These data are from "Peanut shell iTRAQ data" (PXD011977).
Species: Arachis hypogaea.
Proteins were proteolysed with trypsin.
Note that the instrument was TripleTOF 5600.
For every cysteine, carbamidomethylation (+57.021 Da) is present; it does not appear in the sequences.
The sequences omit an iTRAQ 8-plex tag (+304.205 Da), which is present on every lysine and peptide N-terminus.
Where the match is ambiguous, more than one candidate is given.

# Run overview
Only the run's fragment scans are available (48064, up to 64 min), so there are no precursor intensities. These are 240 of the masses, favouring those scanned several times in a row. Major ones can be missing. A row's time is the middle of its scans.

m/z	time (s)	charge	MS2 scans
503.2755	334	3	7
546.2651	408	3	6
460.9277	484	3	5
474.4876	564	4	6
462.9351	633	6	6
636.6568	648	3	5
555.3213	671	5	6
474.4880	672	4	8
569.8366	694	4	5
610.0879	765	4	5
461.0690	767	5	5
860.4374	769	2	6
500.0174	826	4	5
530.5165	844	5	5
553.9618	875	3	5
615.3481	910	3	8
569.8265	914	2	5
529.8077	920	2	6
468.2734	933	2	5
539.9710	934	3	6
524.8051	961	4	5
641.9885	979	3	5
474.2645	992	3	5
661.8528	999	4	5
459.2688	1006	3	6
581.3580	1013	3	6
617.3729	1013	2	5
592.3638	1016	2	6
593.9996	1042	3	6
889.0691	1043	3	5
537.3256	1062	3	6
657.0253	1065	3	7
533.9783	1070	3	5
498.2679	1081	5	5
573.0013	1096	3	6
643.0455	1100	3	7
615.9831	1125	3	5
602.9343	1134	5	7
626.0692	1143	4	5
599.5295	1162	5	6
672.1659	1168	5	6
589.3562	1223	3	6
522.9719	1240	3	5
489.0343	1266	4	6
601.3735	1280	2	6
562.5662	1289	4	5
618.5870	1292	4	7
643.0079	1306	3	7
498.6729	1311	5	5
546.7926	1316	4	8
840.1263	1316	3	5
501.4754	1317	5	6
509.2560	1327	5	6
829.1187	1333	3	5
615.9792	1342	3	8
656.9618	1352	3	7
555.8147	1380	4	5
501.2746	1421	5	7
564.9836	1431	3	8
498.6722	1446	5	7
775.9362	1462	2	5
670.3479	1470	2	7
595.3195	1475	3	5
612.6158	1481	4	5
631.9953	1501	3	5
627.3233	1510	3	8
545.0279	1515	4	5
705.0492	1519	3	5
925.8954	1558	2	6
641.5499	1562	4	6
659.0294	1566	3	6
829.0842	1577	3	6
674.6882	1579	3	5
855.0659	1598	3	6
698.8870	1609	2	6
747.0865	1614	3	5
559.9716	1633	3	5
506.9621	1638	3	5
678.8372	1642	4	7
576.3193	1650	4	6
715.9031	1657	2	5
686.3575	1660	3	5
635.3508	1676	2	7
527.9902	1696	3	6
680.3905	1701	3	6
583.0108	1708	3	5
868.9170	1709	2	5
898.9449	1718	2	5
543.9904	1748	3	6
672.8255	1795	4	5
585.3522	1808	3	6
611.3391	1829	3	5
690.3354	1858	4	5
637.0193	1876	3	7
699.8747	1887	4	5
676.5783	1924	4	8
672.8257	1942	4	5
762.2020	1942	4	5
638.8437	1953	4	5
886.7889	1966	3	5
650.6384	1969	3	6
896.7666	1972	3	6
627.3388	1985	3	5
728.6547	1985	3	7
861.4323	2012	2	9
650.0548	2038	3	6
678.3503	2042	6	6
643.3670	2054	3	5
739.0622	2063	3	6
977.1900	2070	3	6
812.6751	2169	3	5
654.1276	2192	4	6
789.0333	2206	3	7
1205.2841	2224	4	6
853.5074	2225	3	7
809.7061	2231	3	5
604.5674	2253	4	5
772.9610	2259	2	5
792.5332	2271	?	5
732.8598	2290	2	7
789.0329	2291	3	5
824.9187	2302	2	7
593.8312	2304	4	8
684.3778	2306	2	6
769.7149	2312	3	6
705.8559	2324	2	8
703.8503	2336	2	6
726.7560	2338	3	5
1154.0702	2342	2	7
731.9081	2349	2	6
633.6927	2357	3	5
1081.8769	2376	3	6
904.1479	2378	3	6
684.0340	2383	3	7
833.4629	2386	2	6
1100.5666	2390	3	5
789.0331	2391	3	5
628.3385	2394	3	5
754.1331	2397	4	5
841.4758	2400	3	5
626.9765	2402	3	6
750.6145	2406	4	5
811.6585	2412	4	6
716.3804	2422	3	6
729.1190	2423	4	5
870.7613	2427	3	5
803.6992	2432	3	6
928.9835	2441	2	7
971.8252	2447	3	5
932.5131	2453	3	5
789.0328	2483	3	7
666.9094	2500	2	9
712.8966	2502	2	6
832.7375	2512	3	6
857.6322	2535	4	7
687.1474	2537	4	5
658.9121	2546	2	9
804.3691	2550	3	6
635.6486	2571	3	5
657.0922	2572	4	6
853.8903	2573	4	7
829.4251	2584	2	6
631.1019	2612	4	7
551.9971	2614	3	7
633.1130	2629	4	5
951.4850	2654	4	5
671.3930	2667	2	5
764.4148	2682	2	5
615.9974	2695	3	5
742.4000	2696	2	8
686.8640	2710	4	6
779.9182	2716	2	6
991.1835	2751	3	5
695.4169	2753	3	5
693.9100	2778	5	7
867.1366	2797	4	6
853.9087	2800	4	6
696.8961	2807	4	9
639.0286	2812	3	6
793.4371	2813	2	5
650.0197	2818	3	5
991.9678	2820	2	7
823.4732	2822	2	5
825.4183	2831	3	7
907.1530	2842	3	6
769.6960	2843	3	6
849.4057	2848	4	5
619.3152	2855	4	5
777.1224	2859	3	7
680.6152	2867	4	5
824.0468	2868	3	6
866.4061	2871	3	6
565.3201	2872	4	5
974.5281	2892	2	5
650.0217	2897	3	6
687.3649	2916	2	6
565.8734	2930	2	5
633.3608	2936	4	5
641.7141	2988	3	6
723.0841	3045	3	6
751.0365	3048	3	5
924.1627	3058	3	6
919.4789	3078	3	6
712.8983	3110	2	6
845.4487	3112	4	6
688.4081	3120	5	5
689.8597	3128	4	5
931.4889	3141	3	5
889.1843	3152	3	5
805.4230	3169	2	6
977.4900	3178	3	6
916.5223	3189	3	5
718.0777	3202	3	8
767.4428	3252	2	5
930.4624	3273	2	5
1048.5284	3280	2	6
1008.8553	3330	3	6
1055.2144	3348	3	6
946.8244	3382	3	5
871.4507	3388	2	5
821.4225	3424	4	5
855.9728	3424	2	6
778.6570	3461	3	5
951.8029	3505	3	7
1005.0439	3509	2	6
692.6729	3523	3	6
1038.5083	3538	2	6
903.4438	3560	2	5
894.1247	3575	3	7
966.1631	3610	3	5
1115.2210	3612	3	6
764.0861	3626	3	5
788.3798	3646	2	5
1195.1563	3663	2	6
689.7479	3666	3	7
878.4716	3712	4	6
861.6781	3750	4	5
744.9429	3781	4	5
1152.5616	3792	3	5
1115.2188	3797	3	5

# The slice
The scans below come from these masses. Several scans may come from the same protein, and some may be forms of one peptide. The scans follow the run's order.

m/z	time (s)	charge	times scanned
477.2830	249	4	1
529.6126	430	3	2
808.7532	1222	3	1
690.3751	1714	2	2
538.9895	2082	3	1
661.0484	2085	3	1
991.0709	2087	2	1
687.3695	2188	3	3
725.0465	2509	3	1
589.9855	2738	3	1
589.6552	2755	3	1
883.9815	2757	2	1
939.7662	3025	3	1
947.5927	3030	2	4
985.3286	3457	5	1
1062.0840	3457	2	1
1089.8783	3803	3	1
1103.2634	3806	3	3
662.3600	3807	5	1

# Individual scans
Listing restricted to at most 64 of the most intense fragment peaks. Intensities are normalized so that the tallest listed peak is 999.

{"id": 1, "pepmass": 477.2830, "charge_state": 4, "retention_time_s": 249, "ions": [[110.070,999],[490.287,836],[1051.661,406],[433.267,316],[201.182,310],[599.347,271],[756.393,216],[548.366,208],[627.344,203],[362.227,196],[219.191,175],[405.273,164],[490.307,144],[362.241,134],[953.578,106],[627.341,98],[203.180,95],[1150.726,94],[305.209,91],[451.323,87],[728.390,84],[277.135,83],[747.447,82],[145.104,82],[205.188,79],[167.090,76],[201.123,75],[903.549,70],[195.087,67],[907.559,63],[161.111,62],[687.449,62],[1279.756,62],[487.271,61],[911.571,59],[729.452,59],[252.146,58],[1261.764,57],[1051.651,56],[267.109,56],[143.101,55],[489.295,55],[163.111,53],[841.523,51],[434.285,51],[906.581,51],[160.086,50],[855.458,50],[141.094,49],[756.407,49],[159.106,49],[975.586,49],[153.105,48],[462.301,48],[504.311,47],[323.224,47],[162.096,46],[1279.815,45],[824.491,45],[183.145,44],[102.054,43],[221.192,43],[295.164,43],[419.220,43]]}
Peak labels: 102.05 imm. E, 110.07 imm. H, 167.09 GH-CO internal, 195.09 GH internal, 267.11 HE internal, 305.21 cleaved tag, 362.23 b1, 405.27 a2, 419.22 b6-H2O++, 433.27 b2, 434.29 y1-NH3, 451.32 y1, 462.30 a3, 490.29 b3, 548.37 y2, 599.35 a4, 627.34 b4, 687.45 y3-NH3, 728.39 b11++, 756.39 b5, 824.49 y4-NH3, 841.52 y4, 855.46 b6, 1051.66 y6, 1150.73 y7, 1261.76 y8-H2O, 1279.76 y8
Sequences that fit:
1. GAGHEVPLHRPK, firm

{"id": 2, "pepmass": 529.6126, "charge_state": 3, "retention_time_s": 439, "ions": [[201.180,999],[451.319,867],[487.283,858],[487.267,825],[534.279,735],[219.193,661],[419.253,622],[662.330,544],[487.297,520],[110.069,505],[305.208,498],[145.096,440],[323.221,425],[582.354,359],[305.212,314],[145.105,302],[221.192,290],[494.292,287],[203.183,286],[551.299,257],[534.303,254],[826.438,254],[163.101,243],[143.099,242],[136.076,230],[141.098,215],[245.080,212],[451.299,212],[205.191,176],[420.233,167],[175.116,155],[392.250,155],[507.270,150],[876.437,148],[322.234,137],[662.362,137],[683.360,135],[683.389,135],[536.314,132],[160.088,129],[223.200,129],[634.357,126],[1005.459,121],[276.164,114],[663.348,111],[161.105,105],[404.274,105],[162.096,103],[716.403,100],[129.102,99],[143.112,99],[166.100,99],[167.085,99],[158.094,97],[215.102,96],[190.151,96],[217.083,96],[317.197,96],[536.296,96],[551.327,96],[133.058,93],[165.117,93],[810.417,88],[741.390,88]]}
Peak labels: 305.21 cleaved tag, 419.25 b1, 451.32 y1, 534.28 b2, 582.35 y2, 634.36 a3, 662.33 b3, 826.44 y4, 876.44 b5, 1005.46 b6
Sequences that fit:
1. NDQVDEMK, firm

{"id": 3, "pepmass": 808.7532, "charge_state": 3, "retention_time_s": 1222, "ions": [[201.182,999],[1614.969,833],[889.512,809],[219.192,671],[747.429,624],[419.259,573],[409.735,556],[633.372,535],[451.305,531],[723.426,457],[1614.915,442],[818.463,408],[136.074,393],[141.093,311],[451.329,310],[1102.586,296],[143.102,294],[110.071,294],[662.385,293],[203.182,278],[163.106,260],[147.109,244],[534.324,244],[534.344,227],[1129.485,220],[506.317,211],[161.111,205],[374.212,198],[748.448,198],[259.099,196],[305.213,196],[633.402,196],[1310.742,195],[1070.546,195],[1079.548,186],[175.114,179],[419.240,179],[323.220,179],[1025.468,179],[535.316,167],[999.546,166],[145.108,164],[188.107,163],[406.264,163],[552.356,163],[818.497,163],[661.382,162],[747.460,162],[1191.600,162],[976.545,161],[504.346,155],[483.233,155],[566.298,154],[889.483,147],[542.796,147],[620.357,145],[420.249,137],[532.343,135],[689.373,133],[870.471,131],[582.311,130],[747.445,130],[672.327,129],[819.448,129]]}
Peak labels: 136.07 imm. Y, 305.21 cleaved tag, 406.26 b1, 506.32 a3, 534.32 b3, 552.36 y2, 723.43 y4, 747.43 b5, 818.46 b6, 889.51 b7, 976.55 b8, 999.55 y6, 1102.59 b10-H2O
Sequences that fit:
1. TGAVNAASGSAYAEFGNTK, firm

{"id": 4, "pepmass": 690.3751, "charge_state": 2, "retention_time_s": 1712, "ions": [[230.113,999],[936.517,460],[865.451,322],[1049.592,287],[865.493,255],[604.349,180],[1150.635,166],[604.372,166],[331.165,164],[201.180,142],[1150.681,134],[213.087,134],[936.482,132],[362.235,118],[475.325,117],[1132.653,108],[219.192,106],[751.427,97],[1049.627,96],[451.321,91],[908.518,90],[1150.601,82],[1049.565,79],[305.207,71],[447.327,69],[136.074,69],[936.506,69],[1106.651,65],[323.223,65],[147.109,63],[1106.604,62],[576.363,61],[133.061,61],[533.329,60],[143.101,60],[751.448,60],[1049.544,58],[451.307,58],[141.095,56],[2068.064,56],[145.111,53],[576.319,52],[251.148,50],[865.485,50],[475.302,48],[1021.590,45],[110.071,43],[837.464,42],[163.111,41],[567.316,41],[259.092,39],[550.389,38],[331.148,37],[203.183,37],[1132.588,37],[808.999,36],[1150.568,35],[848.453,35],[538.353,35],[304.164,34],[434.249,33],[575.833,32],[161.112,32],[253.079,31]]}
Peak labels: 133.06 y1, 213.09 y2-NH3, 230.11 y2, 331.17 y3, 362.24 b1, 447.33 a2, 475.33 b2, 576.36 a3, 604.37 b3, 751.43 b4, 848.45 b5-NH3, 865.49 b5, 908.52 a6, 936.51 b6, 1049.59 b7, 1150.64 b8
Sequences that fit:
1. GLEFNAITPN, firm

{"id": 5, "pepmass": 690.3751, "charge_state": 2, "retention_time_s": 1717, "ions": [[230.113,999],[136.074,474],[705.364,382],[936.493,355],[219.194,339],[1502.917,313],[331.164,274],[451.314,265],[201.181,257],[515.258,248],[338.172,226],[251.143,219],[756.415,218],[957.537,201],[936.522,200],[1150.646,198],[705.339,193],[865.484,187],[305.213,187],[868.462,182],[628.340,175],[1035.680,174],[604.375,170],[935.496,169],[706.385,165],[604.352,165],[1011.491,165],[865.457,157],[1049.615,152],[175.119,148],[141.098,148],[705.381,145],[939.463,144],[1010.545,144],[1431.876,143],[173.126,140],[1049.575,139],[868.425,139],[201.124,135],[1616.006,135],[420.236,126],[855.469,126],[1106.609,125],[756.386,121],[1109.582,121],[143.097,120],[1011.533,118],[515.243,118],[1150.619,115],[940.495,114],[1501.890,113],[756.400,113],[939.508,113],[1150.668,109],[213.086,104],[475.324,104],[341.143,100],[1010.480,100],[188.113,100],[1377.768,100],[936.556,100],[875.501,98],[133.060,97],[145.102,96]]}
The same precursor as scan 4 and at about the same time. Shared peaks include scan 4's b2, b5, b6, b7, b8, y1, y2 and y3.
Peak labels: 133.06 y1, 213.09 y2-NH3, 230.11 y2, 305.21 cleaved tag, 331.16 y3, 475.32 b2, 604.35 b3, 865.48 b5, 936.52 b6, 1049.58 b7, 1150.65 b8
Sequences that fit:
1. GLEFNAITPN, firm

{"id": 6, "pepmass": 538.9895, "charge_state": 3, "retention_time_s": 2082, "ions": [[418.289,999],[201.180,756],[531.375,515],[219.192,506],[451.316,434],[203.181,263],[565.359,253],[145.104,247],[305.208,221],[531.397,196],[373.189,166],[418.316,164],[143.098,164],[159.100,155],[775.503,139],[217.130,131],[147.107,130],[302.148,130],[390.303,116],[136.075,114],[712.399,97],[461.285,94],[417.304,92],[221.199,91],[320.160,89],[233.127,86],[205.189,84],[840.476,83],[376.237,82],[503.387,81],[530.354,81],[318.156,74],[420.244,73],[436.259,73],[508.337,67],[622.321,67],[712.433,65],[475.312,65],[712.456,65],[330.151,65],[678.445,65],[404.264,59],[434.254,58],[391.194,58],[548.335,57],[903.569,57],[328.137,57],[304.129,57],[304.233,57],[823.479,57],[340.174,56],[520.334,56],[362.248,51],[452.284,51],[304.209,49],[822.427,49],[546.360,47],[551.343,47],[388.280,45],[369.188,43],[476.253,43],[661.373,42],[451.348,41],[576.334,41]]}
Peak labels: 390.30 a1, 418.29 b1, 451.32 y1, 503.39 a2, 531.38 b2, 548.34 y2-NH3, 565.36 y2, 712.43 y3, 775.50 b4, 840.48 y4, 903.57 b5
Sequences that fit:
1. LIPFQFNK, fair

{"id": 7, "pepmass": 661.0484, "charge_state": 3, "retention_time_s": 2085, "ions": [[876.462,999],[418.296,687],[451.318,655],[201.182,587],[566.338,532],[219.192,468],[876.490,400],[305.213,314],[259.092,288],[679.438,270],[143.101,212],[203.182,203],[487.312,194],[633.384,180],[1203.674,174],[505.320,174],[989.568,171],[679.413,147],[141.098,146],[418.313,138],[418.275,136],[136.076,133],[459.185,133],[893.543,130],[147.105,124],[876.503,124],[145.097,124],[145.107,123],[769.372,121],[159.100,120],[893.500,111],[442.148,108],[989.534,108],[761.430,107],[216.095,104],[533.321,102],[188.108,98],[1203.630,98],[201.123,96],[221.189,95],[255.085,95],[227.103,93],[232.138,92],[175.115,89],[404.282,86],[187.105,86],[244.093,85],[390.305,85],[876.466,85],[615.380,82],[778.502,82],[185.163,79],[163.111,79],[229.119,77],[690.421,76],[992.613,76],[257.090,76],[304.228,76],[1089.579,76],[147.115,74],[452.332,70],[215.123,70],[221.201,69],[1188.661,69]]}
Peak labels: 305.21 cleaved tag, 390.31 a1, 418.30 b1, 451.32 y1, 459.19 SQQD internal, 487.31 b2-H2O, 505.32 b2, 566.34 y2, 615.38 b3-H2O, 633.38 b3, 679.44 y3, 778.50 y4, 876.47 b5, 876.50 y5-NH3, 989.57 b6, 992.61 y6, 1203.67 b8
Sequences that fit:
1. ISQQDIVDVLDK, firm

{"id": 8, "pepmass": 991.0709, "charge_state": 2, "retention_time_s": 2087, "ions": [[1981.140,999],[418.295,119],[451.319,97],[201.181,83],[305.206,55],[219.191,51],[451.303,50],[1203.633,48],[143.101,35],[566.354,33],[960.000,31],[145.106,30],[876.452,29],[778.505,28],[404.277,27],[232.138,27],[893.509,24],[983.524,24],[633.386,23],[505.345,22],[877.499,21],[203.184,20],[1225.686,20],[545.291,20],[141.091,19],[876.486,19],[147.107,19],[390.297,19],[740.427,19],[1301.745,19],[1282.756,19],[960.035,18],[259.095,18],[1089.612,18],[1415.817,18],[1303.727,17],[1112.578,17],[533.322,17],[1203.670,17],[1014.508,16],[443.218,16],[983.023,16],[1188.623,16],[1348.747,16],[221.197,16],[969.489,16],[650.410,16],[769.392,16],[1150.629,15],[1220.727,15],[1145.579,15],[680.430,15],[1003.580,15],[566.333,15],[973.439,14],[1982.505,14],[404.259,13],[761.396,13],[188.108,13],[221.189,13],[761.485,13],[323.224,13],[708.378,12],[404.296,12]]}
Same neutral mass as scan 7, at another charge and at about the same time. The peaks in common include scan 7's b1, b3, b5, b8, y1 and y4.
Peak labels: 390.30 a1, 418.30 b1, 451.32 y1, 566.35 y2, 633.39 b3, 761.49 y4-NH3, 778.51 y4, 876.49 b5, 893.51 y5, 1203.67 b8, 1220.73 y8, 1348.75 y9, 1415.82 b10
Sequences that fit:
1. ISQQDIVDVLDK, firm

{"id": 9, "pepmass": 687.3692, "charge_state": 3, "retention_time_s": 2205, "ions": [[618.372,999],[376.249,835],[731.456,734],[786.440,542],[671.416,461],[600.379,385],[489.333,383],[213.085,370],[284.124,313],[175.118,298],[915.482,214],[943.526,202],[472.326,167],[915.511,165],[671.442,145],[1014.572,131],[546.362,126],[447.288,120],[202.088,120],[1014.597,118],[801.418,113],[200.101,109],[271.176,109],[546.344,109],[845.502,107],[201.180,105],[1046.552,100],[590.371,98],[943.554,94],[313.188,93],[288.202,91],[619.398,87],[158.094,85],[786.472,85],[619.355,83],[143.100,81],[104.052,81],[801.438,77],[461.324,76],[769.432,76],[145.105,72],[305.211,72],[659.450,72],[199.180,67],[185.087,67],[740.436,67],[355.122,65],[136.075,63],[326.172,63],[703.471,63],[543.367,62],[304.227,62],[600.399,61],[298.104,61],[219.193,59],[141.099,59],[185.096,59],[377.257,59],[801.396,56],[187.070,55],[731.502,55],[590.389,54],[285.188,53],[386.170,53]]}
Peak labels: 104.05 imm. M, 158.09 y1-NH3, 175.12 y1, 187.07 DA internal, 200.10 AGA internal, 213.09 PD internal, 271.18 y2-NH3, 284.12 PDA internal, 288.20 y2, 305.21 cleaved tag, 313.19 GAAL internal, 326.17 LPD internal, 376.25 b1, 472.33 y4, 489.33 b2, 543.37 y5, 600.38 y6, 618.37 b3, 671.42 y7, 731.46 b4, 786.44 y8, 915.48 y9, 1014.57 b7
Sequences that fit:
1. AIELPDAMEN[+0.9840]AGAALIR, firm

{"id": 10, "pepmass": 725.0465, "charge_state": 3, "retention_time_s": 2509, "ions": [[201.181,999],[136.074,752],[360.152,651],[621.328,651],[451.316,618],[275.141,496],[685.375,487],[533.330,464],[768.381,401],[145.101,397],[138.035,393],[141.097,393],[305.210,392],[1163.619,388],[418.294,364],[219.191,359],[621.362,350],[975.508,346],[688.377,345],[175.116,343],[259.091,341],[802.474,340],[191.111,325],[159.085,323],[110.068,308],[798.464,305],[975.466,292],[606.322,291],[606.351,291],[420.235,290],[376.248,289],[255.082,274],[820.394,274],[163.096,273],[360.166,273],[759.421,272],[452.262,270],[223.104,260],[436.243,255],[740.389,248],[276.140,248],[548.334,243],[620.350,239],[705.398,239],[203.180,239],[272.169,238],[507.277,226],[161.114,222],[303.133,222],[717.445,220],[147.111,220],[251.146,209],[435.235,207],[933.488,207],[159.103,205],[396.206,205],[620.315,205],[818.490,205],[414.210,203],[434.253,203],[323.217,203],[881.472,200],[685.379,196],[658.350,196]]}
Peak labels: 110.07 imm. H, 136.07 imm. Y, 175.12 y1, 272.17 y2, 305.21 cleaved tag, 435.24 y3, 436.24 b1, 621.33 b3, 685.38 y5, 768.38 b4, 798.46 y6, 881.47 b5
Sequences that fit:
1. MQGFLQSDYLHLYPR as its M+1 isotope, good

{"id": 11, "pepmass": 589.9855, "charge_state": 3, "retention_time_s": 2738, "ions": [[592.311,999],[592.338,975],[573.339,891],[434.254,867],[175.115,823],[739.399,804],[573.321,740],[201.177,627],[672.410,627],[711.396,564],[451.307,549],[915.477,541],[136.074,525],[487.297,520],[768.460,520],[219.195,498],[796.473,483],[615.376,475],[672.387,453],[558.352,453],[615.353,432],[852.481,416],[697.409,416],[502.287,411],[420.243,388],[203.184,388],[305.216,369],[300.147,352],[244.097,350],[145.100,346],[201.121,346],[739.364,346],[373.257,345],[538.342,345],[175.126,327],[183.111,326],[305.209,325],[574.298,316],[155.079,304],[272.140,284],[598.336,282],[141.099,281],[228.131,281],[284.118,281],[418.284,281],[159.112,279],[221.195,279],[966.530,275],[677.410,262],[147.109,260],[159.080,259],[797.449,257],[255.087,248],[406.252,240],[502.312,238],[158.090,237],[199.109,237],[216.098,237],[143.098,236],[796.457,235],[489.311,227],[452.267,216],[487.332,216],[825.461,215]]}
Peak labels: 158.09 y1-NH3, 305.22 cleaved tag, 373.26 y3, 434.25 b1, 573.34 y5, 592.34 b3, 672.41 y6, 739.40 b4, 852.48 b5, 915.48 y8, 966.53 b6
Sequences that fit:
1. ETGFLNEVAEVVR as its M+1 isotope, good
2. ETGFLN[+0.9840]EVAEVVR, speculative

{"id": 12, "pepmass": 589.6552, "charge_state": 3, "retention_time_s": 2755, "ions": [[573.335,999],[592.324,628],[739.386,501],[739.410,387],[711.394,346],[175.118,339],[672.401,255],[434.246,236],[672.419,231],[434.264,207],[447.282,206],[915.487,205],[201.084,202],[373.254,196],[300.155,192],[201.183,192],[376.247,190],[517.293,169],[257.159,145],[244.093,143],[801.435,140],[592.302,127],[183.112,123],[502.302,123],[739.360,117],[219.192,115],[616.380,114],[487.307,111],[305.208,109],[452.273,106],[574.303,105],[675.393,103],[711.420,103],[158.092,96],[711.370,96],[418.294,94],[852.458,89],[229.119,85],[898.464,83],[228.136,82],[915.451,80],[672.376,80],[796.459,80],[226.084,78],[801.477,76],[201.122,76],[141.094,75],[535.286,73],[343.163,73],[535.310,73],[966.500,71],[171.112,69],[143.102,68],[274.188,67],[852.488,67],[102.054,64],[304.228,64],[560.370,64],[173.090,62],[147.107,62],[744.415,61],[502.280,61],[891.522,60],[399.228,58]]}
Peak labels: 102.05 imm. E, 158.09 y1-NH3, 171.11 VA internal, 175.12 y1, 201.12 EV-CO internal, 226.08 NE-H2O internal, 228.14 LN internal, 229.12 EV internal, 244.09 NE internal, 257.16 y2-NH3, 274.19 y2, 300.16 EVA internal, 343.16 NEV internal, 373.25 y3, 434.26 b1, 502.30 y4, 517.29 b2-H2O, 535.31 b2, 573.34 y5, 574.30 b3-H2O, 592.32 b3, 672.40 y6, 711.39 a4, 739.39 b4, 801.44 y7, 852.49 b5, 898.46 y8-NH3, 915.49 y8
Sequences that fit:
1. ETGFLNEVAEVVR, firm

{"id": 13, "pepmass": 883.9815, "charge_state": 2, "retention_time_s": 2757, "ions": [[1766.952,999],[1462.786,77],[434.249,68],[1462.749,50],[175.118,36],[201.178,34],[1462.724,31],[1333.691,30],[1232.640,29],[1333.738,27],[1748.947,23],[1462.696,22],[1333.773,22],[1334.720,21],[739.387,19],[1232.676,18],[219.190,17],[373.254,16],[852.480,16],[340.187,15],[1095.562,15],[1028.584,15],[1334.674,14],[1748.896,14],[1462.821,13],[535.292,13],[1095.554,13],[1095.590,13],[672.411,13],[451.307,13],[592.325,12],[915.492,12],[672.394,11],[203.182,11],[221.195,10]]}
Same neutral mass as scan 12, at another charge and at about the same time. Shared peaks include scan 12's b3, b4, b5, y1, y3, y6 and y8.
Peak labels: 175.12 y1, 373.25 y3, 434.25 b1, 592.33 b3, 672.41 y6, 739.39 b4, 852.48 b5, 915.49 y8, 1028.58 y9, 1095.56 b7, 1232.68 y11, 1333.69 y12, 1766.95 parent
Sequences that fit:
1. ETGFLNEVAEVVR, firm

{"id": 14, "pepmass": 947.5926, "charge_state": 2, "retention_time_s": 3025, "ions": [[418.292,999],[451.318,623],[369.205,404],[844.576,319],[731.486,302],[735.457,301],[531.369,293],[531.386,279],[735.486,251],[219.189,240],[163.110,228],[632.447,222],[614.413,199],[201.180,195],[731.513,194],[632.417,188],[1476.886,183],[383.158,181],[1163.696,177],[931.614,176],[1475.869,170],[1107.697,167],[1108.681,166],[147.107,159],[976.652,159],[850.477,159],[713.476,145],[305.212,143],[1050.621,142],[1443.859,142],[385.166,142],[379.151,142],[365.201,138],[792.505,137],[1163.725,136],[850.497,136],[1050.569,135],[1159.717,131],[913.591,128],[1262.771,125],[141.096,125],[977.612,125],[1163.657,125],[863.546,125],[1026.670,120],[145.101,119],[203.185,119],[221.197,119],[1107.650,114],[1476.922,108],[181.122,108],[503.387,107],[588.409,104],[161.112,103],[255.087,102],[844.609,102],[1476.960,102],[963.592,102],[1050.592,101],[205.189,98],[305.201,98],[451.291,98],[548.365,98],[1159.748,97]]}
Peak labels: 305.21 cleaved tag, 418.29 b1, 451.32 y1, 503.39 a2, 531.39 b2, 614.41 b3-H2O, 632.42 b3, 713.48 b4-H2O, 731.49 b4, 735.46 y5, 844.58 b5, 850.50 y6, 913.59 b6-H2O, 931.61 b6, 963.59 y7, 1026.67 b7-H2O, 1050.62 y8, 1159.72 b8, 1163.70 y9, 1262.77 y10, 1443.86 b12, 1476.89 y12
Sequences that fit:
1. LLTVLSIDGGGIK, firm

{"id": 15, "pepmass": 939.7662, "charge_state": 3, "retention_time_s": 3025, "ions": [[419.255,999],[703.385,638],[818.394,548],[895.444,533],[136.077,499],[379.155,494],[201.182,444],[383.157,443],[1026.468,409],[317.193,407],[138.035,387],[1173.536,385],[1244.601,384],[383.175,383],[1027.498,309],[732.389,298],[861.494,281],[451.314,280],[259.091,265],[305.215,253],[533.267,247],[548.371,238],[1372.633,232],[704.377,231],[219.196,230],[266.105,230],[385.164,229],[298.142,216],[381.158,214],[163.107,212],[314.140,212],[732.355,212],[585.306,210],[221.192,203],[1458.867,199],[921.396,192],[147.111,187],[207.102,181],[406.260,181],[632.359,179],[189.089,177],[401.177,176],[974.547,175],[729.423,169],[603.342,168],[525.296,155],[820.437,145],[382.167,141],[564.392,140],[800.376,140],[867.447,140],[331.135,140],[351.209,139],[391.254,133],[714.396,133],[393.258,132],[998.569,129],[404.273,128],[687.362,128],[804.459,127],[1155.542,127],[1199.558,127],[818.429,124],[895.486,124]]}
Peak labels: 136.08 imm. Y, 305.22 cleaved tag, 800.38 y6, 820.44 b4, 1244.60 b19++
Sequences that fit:
1. LSWEAEQVGSYTSNCDISRM[+15.9949]Y as its M+1 isotope, speculative

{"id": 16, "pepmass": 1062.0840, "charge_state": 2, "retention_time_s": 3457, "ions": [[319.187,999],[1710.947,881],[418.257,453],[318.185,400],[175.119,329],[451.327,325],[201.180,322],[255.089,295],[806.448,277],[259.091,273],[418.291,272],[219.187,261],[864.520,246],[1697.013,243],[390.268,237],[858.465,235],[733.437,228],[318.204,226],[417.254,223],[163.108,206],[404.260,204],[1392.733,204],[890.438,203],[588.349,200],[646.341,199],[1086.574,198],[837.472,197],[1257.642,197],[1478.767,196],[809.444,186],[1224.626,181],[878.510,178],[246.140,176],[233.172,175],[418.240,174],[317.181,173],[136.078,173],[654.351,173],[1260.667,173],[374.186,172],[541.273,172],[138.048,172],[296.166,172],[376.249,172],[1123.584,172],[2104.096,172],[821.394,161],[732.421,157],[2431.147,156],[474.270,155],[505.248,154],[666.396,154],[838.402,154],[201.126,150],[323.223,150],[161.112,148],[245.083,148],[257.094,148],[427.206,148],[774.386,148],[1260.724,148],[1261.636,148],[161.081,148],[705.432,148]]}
Peak labels: nothing assigned
Sequences that fit: no peptide assigned

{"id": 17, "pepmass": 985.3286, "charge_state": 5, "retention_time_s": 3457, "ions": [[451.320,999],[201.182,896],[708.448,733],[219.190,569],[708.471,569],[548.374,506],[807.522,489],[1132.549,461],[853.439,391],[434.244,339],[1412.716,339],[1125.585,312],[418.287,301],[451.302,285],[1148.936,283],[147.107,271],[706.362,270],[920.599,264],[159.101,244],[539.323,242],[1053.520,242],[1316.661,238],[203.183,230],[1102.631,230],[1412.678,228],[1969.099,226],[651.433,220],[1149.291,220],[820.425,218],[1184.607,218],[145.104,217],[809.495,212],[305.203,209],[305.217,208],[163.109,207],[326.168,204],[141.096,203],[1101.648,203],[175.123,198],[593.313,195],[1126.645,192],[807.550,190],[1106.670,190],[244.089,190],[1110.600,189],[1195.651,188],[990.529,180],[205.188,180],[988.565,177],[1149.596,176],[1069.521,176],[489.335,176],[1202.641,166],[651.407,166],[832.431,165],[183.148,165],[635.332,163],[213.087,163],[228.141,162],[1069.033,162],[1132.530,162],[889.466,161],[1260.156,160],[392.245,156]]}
Peak labels: 451.32 y1, 635.33 b3, 651.43 y3, 706.36 b4, 708.45 y4, 807.52 y5, 820.43 b12++, 853.44 b5, 920.60 y6, 1069.03 b17++, 1106.67 y8, 1110.60 b28+++, 1125.59 b18++, 1148.94 b29+++, 1184.61 b8, 1412.72 b10
Sequences that fit:
1. ENSAFMSILDARPIESALPTLARPIMSLDQNEDAIVGSLK as its M+1 isotope, fair
2. ENSAFMSILDARPIESALPTLARPIMSLDQN[+0.9840]EDAIVGSLK, speculative

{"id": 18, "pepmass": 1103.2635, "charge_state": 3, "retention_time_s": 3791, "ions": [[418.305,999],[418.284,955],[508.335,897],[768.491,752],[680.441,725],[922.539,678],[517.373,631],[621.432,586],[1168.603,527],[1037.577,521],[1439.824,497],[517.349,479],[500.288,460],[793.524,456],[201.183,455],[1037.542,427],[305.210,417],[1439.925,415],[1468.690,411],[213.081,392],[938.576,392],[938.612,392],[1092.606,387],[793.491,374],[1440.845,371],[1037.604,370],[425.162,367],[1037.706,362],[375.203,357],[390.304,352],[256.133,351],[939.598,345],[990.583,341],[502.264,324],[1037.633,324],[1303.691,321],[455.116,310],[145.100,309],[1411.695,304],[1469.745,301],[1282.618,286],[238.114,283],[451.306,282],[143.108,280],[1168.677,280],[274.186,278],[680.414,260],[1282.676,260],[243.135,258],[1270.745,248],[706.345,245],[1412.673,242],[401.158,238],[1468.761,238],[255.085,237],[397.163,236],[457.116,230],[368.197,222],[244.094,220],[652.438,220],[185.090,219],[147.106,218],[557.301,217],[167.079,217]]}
Peak labels: 375.20 AFVG internal, 390.30 a1, 502.26 PSAFV internal, 508.34 y2, 517.37 b2, 621.43 y3, 652.44 a3, 680.44 b3, 768.49 y4, 793.52 b4, 922.54 b5, 938.61 y6, 1037.58 b6, 1168.60 b7, 1282.68 b8, 1411.70 b9
Sequences that fit:
1. IVYIEDMNEGLESAPSAFVGLFLGK, firm

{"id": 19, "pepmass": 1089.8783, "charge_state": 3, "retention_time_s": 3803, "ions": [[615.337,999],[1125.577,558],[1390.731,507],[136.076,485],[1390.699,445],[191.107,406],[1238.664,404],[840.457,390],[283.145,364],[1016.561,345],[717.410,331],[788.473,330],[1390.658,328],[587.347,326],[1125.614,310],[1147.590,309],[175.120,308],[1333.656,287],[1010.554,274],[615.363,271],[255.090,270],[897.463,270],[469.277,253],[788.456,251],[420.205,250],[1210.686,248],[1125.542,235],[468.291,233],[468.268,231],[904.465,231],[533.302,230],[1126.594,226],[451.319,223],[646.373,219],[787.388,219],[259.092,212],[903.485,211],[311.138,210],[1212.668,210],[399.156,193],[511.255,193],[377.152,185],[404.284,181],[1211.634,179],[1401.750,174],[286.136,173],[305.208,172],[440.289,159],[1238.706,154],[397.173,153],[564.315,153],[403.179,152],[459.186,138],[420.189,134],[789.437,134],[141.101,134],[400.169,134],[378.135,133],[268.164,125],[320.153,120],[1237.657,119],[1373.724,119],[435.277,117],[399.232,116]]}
Peak labels: 136.08 imm. Y, 175.12 y1, 283.15 YF-CO internal, 311.14 YF internal, 403.18 y3-NH3, 420.21 y3, 440.29 a1, 468.27 b1, 511.26 PQGID internal, 587.35 a2, 615.34 b2, 646.37 y5, 717.41 y6, 788.46 y7, 840.46 b4, 897.46 b5, 903.49 y8, 1010.55 b6, 1016.56 y9, 1125.58 b7, 1147.59 y10, 1210.69 a8, 1238.66 b8, 1333.66 y12, 1390.70 y13, 1401.75 b9
Sequences that fit:
1. YFPQGIDIYFDNVGGEMLDAALLNMR as its M+1 isotope, good

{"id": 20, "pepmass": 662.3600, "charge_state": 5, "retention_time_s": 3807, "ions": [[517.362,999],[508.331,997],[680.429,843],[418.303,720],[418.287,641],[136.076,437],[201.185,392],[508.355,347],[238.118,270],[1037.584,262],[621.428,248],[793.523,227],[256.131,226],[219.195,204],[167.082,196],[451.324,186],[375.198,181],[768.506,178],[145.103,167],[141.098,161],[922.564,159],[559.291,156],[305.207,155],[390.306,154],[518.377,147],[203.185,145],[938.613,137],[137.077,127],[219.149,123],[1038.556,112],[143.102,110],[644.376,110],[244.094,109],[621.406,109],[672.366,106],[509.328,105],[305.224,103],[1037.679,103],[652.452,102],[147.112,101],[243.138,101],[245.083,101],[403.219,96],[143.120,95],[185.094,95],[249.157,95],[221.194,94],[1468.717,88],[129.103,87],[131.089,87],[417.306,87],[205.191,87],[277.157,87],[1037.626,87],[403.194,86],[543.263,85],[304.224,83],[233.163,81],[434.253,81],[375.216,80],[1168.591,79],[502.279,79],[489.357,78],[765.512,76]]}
The same neutral mass as scan 18, in a different charge state and at about the same time. The peaks in common include scan 18's b2, b3, b4, b6, y2, y3, y4 and y6.
Peak labels: 136.08 imm. Y, 167.08 PS-H2O internal, 185.09 PS internal, 243.14 IE internal, 244.09 NE internal, 256.13 SAP internal, 277.16 YI internal, 390.31 a1, 418.30 b1, 451.32 y1, 508.33 y2, 517.36 b2, 559.29 PSAFVG internal, 621.43 y3, 652.45 a3, 680.43 b3, 768.51 y4, 793.52 b4, 922.56 b5, 938.61 y6, 1037.58 b6, 1037.68 y7, 1468.72 b10
Sequences that fit:
1. IVYIEDMNEGLESAPSAFVGLFLGK, firm

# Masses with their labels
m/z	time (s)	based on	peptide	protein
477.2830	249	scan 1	GAGHEVPLHRPK	Carboxypeptidase (A0A445EN51)
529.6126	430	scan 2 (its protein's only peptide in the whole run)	NDQVDEMK	Single-stranded DNA binding protein Ssb-like OB fold domain-containing protein (A0A445DPJ7) (rests on one peptide)
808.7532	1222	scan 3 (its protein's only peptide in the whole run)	TGAVNAASGSAYAEFGNTK	Vignain (A0A445E4N4) (rests on one peptide)
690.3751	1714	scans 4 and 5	GLEFNAITPN	Sec16 Sec23-binding domain-containing protein (A0A445E1Z9)
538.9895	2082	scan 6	LIPFQFNK (uncertain)	Cytoplasmic tRNA 2-thiolation protein 2 (A0A445CLM1), if the peptide is right
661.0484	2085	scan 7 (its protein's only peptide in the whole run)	ISQQDIVDVLDK	AAA+ ATPase domain-containing protein (A0A445CGP0) (rests on one peptide)
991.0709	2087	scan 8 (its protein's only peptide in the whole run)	ISQQDIVDVLDK	AAA+ ATPase domain-containing protein (A0A445CGP0) (rests on one peptide)
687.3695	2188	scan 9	AIELPDAMEN[+0.9840]AGAALIR	RuBisCO large subunit-binding protein subunit alpha (A0A445E4X3)
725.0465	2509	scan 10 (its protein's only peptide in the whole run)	MQGFLQSDYLHLYPR as its M+1 isotope	Enoyl reductase (ER) domain-containing protein (A0A445D9V6) (rests on one peptide)
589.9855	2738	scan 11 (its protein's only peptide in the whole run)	ETGFLNEVAEVVR as its M+1 isotope	Glutamate--cysteine ligase, chloroplastic (A0A445DTW0) (rests on one peptide)
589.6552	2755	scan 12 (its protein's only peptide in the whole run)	ETGFLNEVAEVVR	Glutamate--cysteine ligase, chloroplastic (A0A445DTW0) (rests on one peptide)
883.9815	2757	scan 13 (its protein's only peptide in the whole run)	ETGFLNEVAEVVR	Glutamate--cysteine ligase, chloroplastic (A0A445DTW0) (rests on one peptide)
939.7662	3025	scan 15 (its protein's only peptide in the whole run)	LSWEAEQVGSYTSNCDISRM[+15.9949]Y as its M+1 isotope (only a guess)	Vignain (A0A445E4N4), if the peptide is right (rests on one peptide)
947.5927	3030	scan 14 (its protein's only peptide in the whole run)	LLTVLSIDGGGIK	Patatin (A0A444WVN5) (rests on one peptide)
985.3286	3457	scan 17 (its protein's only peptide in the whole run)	ENSAFMSILDARPIESALPTLARPIMSLDQNEDAIVGSLK as its M+1 isotope (uncertain)	BRO1 domain-containing protein (A0A445BEV0) (rests on one peptide)
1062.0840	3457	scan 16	unknown	-
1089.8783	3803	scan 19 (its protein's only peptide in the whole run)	YFPQGIDIYFDNVGGEMLDAALLNMR as its M+1 isotope	Enoyl reductase (ER) domain-containing protein (A0A445D9V6) (rests on one peptide)
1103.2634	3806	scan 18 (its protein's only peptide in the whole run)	IVYIEDMNEGLESAPSAFVGLFLGK	Enoyl reductase (ER) domain-containing protein (A0A445D9V6) (rests on one peptide)
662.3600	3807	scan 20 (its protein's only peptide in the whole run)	IVYIEDMNEGLESAPSAFVGLFLGK	Enoyl reductase (ER) domain-containing protein (A0A445D9V6) (rests on one peptide)

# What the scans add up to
- Scans 10, 18, 19 and 20: 3 peptides of Enoyl reductase (ER) domain-containing protein (Ahy_A04g017086, A0A445D9V6). These scans cover residues 225-250, 285-299 and 313-337 of its 349 residues.